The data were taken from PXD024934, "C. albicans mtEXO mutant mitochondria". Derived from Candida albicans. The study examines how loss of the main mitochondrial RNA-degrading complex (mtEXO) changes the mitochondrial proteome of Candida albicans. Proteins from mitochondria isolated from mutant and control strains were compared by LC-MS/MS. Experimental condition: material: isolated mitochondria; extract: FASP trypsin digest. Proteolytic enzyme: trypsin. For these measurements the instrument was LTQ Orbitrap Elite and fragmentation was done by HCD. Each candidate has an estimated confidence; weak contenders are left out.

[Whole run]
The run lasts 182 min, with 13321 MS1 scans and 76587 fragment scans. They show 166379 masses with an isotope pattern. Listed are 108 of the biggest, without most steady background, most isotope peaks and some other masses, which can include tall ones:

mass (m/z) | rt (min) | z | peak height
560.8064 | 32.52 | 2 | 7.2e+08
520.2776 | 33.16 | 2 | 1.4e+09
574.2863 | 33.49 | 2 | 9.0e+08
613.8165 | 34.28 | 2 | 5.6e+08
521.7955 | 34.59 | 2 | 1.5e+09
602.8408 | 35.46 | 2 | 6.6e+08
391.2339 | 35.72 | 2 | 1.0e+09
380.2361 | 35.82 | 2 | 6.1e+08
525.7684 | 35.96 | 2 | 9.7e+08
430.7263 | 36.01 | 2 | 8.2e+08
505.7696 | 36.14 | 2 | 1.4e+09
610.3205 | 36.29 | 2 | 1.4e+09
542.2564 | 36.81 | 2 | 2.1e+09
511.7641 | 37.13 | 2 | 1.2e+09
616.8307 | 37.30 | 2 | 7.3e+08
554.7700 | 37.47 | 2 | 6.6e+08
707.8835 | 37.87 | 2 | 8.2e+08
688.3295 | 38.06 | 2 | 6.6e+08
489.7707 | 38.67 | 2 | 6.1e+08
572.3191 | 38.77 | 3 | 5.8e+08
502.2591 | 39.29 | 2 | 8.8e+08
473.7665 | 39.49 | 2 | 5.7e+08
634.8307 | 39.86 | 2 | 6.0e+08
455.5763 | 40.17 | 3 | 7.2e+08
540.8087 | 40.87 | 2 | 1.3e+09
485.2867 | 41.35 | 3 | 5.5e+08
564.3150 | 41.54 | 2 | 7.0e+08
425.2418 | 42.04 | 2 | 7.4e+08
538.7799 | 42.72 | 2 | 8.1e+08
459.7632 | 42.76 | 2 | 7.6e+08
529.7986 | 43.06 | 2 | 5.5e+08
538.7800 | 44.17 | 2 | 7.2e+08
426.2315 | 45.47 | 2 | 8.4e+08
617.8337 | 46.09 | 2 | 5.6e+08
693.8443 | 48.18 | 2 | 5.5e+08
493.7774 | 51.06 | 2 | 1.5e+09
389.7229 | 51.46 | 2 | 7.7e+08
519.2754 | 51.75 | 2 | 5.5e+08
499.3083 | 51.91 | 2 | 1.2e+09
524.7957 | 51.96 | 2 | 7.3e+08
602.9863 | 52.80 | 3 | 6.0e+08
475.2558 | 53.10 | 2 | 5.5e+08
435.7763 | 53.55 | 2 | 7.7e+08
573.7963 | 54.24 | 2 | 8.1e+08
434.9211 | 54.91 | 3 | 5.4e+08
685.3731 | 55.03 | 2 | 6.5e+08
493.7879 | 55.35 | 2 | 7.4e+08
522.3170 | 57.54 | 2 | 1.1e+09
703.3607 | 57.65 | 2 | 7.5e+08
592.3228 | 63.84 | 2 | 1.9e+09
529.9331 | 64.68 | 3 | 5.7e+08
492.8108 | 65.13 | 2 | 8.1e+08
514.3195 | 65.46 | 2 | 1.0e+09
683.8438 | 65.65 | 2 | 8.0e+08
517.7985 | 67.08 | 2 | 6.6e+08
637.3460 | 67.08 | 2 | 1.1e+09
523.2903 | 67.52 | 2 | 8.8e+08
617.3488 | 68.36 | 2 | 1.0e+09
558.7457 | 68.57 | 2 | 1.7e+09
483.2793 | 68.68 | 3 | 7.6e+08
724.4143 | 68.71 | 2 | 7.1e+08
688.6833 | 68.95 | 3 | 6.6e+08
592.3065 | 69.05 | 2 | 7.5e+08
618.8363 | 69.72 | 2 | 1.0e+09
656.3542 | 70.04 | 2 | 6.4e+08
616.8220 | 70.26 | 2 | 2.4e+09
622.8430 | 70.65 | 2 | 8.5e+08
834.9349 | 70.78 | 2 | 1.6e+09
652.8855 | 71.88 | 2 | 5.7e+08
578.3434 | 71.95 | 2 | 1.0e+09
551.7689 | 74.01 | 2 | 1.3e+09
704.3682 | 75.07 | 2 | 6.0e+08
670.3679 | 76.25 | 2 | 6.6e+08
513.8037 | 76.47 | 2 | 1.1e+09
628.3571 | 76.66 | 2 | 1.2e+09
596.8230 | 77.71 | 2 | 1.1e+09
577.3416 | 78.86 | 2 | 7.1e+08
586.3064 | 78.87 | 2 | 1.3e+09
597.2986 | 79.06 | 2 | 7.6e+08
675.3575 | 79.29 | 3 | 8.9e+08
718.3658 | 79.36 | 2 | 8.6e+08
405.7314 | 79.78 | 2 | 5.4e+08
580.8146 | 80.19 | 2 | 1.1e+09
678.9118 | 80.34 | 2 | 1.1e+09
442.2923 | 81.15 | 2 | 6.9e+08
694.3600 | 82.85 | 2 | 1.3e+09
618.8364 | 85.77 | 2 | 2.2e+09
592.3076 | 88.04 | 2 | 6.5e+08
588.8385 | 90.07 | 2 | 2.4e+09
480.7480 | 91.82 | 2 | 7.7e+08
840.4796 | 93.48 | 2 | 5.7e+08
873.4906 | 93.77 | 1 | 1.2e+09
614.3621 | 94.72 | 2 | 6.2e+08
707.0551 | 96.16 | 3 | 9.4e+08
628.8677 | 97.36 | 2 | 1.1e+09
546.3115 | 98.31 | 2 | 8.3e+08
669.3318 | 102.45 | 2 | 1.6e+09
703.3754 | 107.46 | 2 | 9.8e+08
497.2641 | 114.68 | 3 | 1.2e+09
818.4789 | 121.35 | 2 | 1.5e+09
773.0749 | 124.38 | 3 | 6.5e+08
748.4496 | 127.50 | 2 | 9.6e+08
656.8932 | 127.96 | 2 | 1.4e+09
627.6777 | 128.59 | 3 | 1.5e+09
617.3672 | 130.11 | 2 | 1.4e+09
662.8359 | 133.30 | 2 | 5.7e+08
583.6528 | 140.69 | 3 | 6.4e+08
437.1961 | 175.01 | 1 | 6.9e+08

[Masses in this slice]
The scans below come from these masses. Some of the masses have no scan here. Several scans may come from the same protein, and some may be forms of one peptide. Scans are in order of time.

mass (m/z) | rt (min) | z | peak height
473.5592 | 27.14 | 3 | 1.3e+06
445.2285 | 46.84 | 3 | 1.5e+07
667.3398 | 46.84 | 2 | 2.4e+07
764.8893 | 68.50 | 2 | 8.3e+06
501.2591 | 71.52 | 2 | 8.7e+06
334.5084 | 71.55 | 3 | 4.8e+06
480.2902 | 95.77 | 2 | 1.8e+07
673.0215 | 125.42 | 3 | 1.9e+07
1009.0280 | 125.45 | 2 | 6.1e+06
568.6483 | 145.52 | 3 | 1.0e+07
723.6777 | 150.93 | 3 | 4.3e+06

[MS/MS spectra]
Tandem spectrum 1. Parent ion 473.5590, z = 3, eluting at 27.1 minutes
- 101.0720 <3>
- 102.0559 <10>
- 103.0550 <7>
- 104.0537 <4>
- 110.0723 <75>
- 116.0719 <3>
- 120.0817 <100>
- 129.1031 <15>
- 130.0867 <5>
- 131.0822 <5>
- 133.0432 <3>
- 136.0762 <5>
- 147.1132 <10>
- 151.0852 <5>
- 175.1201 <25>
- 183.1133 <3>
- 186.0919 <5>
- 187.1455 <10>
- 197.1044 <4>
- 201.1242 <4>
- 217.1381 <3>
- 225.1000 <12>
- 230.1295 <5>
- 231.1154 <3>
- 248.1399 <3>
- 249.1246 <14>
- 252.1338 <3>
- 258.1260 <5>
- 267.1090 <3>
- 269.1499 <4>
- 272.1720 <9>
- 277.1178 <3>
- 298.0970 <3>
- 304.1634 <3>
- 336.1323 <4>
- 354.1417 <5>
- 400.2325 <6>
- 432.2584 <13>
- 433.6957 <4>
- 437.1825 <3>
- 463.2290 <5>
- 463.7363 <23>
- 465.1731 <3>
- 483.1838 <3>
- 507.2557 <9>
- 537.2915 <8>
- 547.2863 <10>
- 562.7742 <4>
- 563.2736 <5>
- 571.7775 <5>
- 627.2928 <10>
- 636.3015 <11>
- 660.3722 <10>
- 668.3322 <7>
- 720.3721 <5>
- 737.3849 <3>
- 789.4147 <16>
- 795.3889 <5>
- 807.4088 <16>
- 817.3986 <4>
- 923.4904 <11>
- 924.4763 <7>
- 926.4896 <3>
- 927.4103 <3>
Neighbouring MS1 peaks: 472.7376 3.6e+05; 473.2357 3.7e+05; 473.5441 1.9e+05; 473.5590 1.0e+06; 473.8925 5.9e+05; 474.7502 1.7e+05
Interpreted peaks: 102.0559 is E immonium; 110.0723 is H immonium; 120.0817 is F immonium; 175.1201 is y1; 197.1044 is internal SH-CO; 225.1000 is internal SH; 249.1246 is a2; 267.1090 is internal HE; 277.1178 is b2; 304.1634 is y2; 336.1323 is internal ESH-H2O; 354.1417 is internal ESH; 432.2584 is y3; 463.7363 is y7^2; 483.1838 is internal EESH; 507.2557 is y8^2; 547.2863 is y4; 562.7742 is y9-H2O^2; 563.2736 is y9-H2O^2 iso1; 571.7775 is y9^2; 627.2928 is y10-H2O^2; 636.3015 is y10^2; 660.3722 is y5; 789.4147 is y6
Ranking:
1. FEESHEIDKER - near certain
Source protein: Serine/threonine-protein kinase BUR1 (CRK1, Q9Y7W4)

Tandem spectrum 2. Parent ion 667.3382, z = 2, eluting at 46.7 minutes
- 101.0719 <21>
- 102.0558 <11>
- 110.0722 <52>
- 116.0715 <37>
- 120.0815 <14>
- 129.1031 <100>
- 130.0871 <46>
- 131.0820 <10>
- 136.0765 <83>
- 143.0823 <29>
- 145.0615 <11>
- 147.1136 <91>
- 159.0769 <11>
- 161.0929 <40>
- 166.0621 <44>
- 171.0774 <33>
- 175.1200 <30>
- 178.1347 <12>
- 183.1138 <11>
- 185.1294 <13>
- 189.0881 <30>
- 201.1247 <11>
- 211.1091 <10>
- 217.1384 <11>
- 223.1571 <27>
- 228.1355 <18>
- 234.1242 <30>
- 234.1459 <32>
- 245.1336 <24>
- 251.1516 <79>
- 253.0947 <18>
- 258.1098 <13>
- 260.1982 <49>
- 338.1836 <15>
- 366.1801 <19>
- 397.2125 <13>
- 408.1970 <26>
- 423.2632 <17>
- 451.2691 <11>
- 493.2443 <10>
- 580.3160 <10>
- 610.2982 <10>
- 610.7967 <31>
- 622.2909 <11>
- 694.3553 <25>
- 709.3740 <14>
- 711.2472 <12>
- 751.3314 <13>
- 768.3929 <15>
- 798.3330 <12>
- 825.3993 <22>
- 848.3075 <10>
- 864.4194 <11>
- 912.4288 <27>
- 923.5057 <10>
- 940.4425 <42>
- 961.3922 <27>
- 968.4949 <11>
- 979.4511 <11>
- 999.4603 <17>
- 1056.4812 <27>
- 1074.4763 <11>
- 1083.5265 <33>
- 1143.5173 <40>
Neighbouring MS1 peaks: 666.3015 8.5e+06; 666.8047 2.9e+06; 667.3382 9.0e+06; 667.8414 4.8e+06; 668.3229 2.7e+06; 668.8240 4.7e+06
Interpreted peaks: 102.0558 is E immonium; 110.0722 is H immonium; 129.1031 is y1-H2O; 130.0871 is y1-NH3; 136.0765 is Y immonium; 147.1136 is y1; 223.1571 is a2; 251.1516 is b2; 260.1982 is y2; 338.1836 is a3; 366.1801 is b3; 610.7967 is y10^2; 798.3330 is b7; 961.3922 is b8; 968.4949 is y8; 1074.4763 is b9; 1083.5265 is y9
Ranking:
1. LHDTSDEYIIK - near certain
Source protein: Dolichyl-diphosphooligosaccharide--protein glycosyltransferase subunit 1 (OST1, A0A1D8PK87)
Looks chimeric with: LNQDLEEMQSK, charge 2, m/z 667.82; its peaks: 228.1355 is b2; 234.1459 is y2; 493.2443 is y4; 622.2909 is y5; 751.3314 is y6; 864.4194 is y7; 979.4511 is y8

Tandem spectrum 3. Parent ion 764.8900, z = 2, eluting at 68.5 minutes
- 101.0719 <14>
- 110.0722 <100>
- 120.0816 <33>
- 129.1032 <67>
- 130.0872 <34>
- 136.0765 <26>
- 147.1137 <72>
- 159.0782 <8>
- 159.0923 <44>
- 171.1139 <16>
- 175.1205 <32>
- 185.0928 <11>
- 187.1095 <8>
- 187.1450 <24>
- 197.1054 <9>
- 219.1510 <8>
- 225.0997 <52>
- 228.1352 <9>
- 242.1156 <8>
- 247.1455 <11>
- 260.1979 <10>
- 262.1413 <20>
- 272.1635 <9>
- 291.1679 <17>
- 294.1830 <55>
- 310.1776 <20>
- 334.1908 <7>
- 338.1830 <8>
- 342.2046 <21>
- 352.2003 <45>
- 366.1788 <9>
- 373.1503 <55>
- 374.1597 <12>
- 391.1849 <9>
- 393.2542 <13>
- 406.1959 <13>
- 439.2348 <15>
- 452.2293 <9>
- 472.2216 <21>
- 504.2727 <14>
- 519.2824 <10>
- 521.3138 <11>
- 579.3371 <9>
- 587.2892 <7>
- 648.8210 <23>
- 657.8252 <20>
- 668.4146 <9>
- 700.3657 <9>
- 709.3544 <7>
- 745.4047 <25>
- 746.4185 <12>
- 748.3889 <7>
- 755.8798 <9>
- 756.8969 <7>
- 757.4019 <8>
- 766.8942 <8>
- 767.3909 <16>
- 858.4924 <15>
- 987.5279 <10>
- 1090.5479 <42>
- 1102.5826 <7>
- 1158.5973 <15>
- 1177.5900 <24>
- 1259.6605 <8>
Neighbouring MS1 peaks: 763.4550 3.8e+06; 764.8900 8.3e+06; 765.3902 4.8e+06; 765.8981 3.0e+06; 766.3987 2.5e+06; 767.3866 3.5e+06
Interpreted peaks: 110.0722 is H immonium; 129.1032 is y1-H2O; 130.0872 is y1-NH3; 147.1137 is y1; 187.1450 is a2; 262.1413 is y2; 334.1908 is b3-H2O; 338.1830 is internal IHS; 352.2003 is b3; 374.1597 is y3-NH3; 391.1849 is y3; 439.2348 is b4; 504.2727 is y4; 587.2892 is internal PTMSGL; 648.8210 is y12-H2O^2; 657.8252 is y12^2; 755.8798 is precursor-H2O^2; 1090.5479 is y10; 1177.5900 is y11
Ranking:
1. TIHSPTMSGLIEDK - near certain
Source protein: Mg(2+) transporter (MNR2, Q59UQ3)

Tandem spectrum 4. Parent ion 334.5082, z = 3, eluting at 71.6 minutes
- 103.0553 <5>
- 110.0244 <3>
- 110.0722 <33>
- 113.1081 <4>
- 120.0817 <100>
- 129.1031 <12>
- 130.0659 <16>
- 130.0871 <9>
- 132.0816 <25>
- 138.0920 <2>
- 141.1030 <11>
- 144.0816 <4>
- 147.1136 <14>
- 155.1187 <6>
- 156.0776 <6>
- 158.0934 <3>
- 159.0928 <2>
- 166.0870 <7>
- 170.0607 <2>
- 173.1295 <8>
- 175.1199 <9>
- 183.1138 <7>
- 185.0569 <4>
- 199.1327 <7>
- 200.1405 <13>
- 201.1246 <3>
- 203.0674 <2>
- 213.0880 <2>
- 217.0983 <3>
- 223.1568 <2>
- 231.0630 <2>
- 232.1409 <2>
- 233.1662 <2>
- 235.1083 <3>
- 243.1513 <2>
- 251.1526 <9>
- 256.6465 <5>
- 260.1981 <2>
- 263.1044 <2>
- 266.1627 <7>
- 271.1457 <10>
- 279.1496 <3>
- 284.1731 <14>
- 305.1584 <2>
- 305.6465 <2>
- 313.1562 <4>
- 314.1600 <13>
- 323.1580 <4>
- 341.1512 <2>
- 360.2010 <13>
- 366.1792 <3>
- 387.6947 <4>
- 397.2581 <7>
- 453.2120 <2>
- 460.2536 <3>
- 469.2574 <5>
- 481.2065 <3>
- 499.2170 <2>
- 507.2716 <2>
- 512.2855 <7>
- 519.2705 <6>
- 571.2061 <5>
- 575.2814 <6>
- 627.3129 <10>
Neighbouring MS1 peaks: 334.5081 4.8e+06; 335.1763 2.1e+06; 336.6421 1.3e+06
Interpreted peaks: 110.0722 is H immonium; 120.0817 is F immonium; 129.1031 is y1-H2O; 130.0871 is y1-NH3; 147.1136 is y1; 199.1327 is y3^2; 200.1405 is a2; 203.0674 is internal DD-CO; 223.1568 is internal LH-CO; 231.0630 is internal DD; 235.1083 is internal FD-CO; 251.1526 is internal LH; 256.6465 is y4^2; 263.1044 is internal FD; 266.1627 is y2-H2O; 284.1731 is y2; 305.1584 is y5-H2O^2; 305.6465 is y5-NH3^2; 314.1600 is y5^2; 366.1792 is internal DLH; 387.6947 is y6^2; 397.2581 is y3; 481.2065 is internal DDLH; 512.2855 is y4; 627.3129 is y5
Ranking:
1. NLFDDLHK - near certain
Source protein: Dolichyl-diphosphooligosaccharide--protein glycosyltransferase subunit 1 (OST1, A0A1D8PK87)

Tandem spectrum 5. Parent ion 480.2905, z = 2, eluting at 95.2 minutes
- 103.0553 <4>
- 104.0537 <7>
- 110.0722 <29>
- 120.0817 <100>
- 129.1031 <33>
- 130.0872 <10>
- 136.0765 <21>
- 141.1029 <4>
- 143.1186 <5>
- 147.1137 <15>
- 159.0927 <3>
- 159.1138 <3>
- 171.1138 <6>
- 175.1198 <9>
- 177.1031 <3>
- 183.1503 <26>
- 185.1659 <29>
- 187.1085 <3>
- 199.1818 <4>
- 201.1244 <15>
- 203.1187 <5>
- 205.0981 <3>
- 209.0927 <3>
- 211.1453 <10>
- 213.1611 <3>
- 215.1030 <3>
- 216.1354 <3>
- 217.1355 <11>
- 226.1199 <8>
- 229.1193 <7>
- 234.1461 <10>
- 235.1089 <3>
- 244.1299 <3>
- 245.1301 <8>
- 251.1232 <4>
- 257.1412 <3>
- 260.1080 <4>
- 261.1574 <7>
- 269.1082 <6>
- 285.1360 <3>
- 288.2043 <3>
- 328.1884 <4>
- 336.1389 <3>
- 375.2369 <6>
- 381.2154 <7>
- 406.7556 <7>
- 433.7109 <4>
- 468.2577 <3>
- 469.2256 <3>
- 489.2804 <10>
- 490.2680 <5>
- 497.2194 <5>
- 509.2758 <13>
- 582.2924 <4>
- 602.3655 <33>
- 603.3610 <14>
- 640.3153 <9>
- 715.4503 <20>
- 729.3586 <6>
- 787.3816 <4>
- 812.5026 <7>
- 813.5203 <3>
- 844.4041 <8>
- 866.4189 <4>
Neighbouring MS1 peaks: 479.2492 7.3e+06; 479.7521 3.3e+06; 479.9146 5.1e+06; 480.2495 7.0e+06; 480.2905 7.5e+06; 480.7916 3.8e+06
Interpreted peaks: 120.0817 is F immonium; 175.1198 is y1; 217.1355 is a2; 245.1301 is b2; 288.2043 is y2; 375.2369 is y3; 406.7556 is y7^2; 489.2804 is y4; 602.3655 is y5; 715.4503 is y6; 812.5026 is y7
Ranking:
1. FPILNSLR - near certain
Source protein: Dolichyl-diphosphooligosaccharide--protein glycosyltransferase subunit 1 (OST1, A0A1D8PK87)
Looks chimeric with: LGFMGAFSK, charge 2, m/z 479.25; its peaks: 147.1137 is y1; 171.1138 is b2; 234.1461 is y2; 381.2154 is y3; 509.2758 is y5; 640.3153 is y6; 787.3816 is y7; 844.4041 is y8

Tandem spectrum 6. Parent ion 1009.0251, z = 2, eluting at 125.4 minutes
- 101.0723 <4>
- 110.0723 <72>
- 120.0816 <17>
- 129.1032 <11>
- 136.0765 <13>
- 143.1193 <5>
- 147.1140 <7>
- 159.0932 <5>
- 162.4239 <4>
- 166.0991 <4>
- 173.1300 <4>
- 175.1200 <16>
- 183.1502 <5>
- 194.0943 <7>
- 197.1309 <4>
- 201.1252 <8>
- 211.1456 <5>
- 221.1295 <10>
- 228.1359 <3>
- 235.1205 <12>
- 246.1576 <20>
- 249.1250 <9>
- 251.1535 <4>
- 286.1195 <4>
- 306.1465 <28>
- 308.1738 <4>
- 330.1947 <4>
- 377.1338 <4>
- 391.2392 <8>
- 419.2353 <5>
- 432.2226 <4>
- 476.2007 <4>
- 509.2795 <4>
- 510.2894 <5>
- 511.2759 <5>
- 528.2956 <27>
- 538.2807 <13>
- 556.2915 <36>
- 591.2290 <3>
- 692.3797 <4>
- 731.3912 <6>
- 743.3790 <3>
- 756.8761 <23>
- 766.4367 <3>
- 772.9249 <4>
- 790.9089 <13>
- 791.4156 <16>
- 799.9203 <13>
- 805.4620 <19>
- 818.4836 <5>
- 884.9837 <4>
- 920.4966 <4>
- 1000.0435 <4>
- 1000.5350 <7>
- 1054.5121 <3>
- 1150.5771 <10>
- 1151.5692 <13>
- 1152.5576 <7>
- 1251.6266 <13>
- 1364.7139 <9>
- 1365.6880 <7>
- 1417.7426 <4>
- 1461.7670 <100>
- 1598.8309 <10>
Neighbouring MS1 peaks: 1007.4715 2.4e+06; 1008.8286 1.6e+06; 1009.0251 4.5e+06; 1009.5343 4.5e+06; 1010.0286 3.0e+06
Interpreted peaks: 110.0723 is H immonium; 120.0816 is F immonium; 175.1200 is y1; 183.1502 is internal PL-CO; 211.1456 is internal PL; 221.1295 is a2; 235.1205 is internal HP; 246.1576 is y2; 249.1250 is b2; 251.1535 is internal IH; 306.1465 is b3; 308.1738 is internal GIH; 391.2392 is a4; 419.2353 is b4; 432.2226 is y4; 528.2956 is a5; 538.2807 is b5-H2O; 556.2915 is b5; 692.3797 is y6; 731.3912 is y13^2; 766.4367 is b7; 790.9089 is y14-H2O^2; 791.4156 is y14-H2O^2 iso1; 799.9203 is y14^2; 805.4620 is y7; 920.4966 is y8; 1150.5771 is y10; 1251.6266 is y11; 1364.7139 is y12; 1461.7670 is y13; 1598.8309 is y14
Ranking:
1. TFGIHPLTTEDIFLGEAR - near certain
Source protein: Mg(2+) transporter (MNR2, Q59UQ3)

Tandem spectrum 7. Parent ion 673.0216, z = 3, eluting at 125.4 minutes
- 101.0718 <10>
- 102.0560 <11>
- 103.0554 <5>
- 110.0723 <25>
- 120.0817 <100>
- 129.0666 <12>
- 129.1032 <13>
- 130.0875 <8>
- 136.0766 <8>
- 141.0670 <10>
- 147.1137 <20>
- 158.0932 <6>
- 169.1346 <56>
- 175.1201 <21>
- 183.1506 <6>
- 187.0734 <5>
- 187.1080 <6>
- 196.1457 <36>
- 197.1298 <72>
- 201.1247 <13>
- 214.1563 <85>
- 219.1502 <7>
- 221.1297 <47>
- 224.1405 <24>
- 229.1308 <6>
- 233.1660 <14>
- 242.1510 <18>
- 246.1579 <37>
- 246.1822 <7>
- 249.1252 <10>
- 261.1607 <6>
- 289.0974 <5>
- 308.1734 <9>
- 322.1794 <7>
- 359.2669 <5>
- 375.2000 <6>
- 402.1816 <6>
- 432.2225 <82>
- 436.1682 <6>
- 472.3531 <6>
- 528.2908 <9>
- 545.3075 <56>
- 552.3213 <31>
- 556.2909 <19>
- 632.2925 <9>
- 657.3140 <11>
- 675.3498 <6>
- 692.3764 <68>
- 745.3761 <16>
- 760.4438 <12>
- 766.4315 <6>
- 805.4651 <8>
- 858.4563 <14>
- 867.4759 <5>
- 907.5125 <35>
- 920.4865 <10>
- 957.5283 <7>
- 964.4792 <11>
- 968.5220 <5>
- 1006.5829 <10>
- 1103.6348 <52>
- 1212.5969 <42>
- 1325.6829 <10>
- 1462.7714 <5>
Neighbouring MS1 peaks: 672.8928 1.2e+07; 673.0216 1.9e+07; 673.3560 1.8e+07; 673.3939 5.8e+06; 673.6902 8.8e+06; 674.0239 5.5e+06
Same neutral mass as scan 6, in a different charge state and at about the same time. Shared peaks include scan 6's b5, b7, y1, y2, y4, y6, y7 and y8.
Interpreted peaks: 102.0560 is E immonium; 110.0723 is H immonium; 120.0817 is F immonium; 158.0932 is y1-NH3; 175.1201 is y1; 187.0734 is internal GE; 221.1297 is a2; 229.1308 is y2-NH3; 233.1660 is internal IF-CO; 246.1579 is y2; 249.1252 is b2; 261.1607 is internal IF; 308.1734 is internal GIH; 375.2000 is y3; 432.2225 is y4; 545.3075 is y5; 556.2909 is b5; 657.3140 is internal PLTTED; 675.3498 is y6-NH3; 692.3764 is y6; 766.4315 is b7; 805.4651 is y7; 867.4759 is b8; 920.4865 is y8; 968.5220 is b9; 1212.5969 is b11; 1325.6829 is b12
Ranking:
1. TFGIHPLTTEDIFLGEAR - near certain
Source protein: Mg(2+) transporter (MNR2, Q59UQ3)
Looks chimeric with: QLPVFC(+57.02)QLLVK, charge 2, m/z 672.89; its peaks: 147.1137 is y1; 242.1510 is b2; 246.1822 is y2; 359.2669 is y3; 472.3531 is y4; 745.3761 is b6; 760.4438 is y6; 907.5125 is y7; 1006.5829 is y8; 1103.6348 is y9

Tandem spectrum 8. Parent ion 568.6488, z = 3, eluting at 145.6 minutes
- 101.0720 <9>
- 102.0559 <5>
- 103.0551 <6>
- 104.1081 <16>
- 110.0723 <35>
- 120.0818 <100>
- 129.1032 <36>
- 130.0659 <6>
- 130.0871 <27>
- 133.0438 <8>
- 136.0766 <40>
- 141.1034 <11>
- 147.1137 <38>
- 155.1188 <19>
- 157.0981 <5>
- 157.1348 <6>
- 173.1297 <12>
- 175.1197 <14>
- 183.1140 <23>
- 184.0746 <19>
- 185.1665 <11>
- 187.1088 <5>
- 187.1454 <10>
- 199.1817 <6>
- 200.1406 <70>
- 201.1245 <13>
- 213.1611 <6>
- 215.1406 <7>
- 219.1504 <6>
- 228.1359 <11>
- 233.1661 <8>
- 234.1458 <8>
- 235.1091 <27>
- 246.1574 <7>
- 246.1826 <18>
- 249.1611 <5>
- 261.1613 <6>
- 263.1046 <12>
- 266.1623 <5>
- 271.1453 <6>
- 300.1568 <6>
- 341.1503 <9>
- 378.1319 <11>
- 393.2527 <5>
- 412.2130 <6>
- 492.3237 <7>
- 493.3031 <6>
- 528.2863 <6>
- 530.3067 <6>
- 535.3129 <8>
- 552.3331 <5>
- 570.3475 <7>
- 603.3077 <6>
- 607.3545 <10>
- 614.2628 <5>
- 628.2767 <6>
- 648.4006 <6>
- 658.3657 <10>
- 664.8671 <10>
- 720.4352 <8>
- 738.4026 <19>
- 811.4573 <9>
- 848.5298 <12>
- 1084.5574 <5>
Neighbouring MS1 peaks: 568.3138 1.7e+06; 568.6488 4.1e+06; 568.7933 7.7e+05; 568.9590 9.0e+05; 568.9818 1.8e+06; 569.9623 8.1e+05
Interpreted peaks: 110.0723 is H immonium; 120.0818 is F immonium; 129.1032 is y1-H2O; 130.0871 is y1-NH3; 147.1137 is y1; 200.1406 is a2; 228.1359 is b2; 233.1661 is internal LF-CO; 235.1091 is internal FD-CO; 246.1826 is y2; 261.1613 is internal LF; 263.1046 is internal FD; 266.1623 is internal HK; 378.1319 is internal FDD; 393.2527 is y3; 492.3237 is y4; 493.3031 is y8^2; 607.3545 is y5; 664.8671 is y11^2; 720.4352 is y6; 738.4026 is y12^2; 848.5298 is y7
Ranking:
1. NLFDDLHKLDVFVK at M+1 - near certain
Source protein: Dolichyl-diphosphooligosaccharide--protein glycosyltransferase subunit 1 (OST1, A0A1D8PK87)

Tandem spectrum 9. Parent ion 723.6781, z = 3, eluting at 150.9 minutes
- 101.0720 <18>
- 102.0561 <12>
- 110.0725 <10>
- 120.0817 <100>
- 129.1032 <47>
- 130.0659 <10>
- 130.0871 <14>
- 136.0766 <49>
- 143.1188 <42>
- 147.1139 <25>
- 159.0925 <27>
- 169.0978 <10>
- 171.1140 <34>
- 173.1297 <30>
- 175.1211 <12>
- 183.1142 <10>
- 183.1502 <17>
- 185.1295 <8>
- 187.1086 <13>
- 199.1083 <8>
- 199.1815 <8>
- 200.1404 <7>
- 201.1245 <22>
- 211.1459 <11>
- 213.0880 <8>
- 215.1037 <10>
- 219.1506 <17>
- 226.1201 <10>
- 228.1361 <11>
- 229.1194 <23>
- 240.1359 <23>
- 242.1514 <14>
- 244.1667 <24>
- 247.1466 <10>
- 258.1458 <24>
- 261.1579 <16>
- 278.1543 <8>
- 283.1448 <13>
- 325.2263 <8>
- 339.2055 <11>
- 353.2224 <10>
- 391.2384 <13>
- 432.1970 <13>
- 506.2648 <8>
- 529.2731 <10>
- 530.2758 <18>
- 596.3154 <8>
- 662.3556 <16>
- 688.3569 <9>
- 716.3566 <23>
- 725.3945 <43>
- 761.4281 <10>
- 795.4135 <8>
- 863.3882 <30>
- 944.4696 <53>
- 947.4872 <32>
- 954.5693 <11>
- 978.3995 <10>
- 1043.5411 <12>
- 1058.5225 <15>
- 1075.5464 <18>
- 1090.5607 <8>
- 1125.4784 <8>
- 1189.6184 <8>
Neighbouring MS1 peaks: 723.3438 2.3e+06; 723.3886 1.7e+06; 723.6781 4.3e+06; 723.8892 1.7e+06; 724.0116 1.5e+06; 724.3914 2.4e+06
Interpreted peaks: 102.0561 is E immonium; 120.0817 is F immonium; 129.1032 is y1-H2O; 130.0871 is y1-NH3; 147.1139 is y1; 159.0925 is W immonium; 278.1543 is y2; 432.1970 is y7^2; 530.2758 is b4; 688.3569 is a5; 716.3566 is b5; 863.3882 is y7; 944.4696 is b7; 1043.5411 is b8; 1125.4784 is y9
Ranking:
1. REPFWLDVFDPTEEEMK at M+1 - near certain
Source protein: Mg(2+) transporter (MNR2, Q59UQ3)

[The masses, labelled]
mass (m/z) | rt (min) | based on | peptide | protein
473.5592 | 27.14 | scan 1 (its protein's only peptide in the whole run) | FEESHEIDKER | CRK1 (rests on one peptide)
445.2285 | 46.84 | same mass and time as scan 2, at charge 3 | LHDTSDEYIIK | OST1
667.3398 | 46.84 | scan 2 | LHDTSDEYIIK | OST1
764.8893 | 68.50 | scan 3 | TIHSPTMSGLIEDK | MNR2
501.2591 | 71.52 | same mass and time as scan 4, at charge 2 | NLFDDLHK | OST1
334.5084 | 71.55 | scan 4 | NLFDDLHK | OST1
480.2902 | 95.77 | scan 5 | FPILNSLR | OST1
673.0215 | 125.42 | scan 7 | TFGIHPLTTEDIFLGEAR | MNR2
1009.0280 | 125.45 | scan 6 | TFGIHPLTTEDIFLGEAR | MNR2
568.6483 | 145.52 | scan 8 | NLFDDLHKLDVFVK at M+1 | OST1
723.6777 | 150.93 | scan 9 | REPFWLDVFDPTEEEMK at M+1 | MNR2

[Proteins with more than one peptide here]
- Scans 2, 4, 5 and 8: 4 peptides of Dolichyl-diphosphooligosaccharide--protein glycosyltransferase subunit 1 (OST1, A0A1D8PK87). These scans cover residues 348-366 and 421-434 of its 470 residues.
- Scans 3, 6, 7 and 9: 3 peptides of Mg(2+) transporter (MNR2, Q59UQ3). These scans cover residues 298-311, 367-383 and 388-405 of its 797 residues.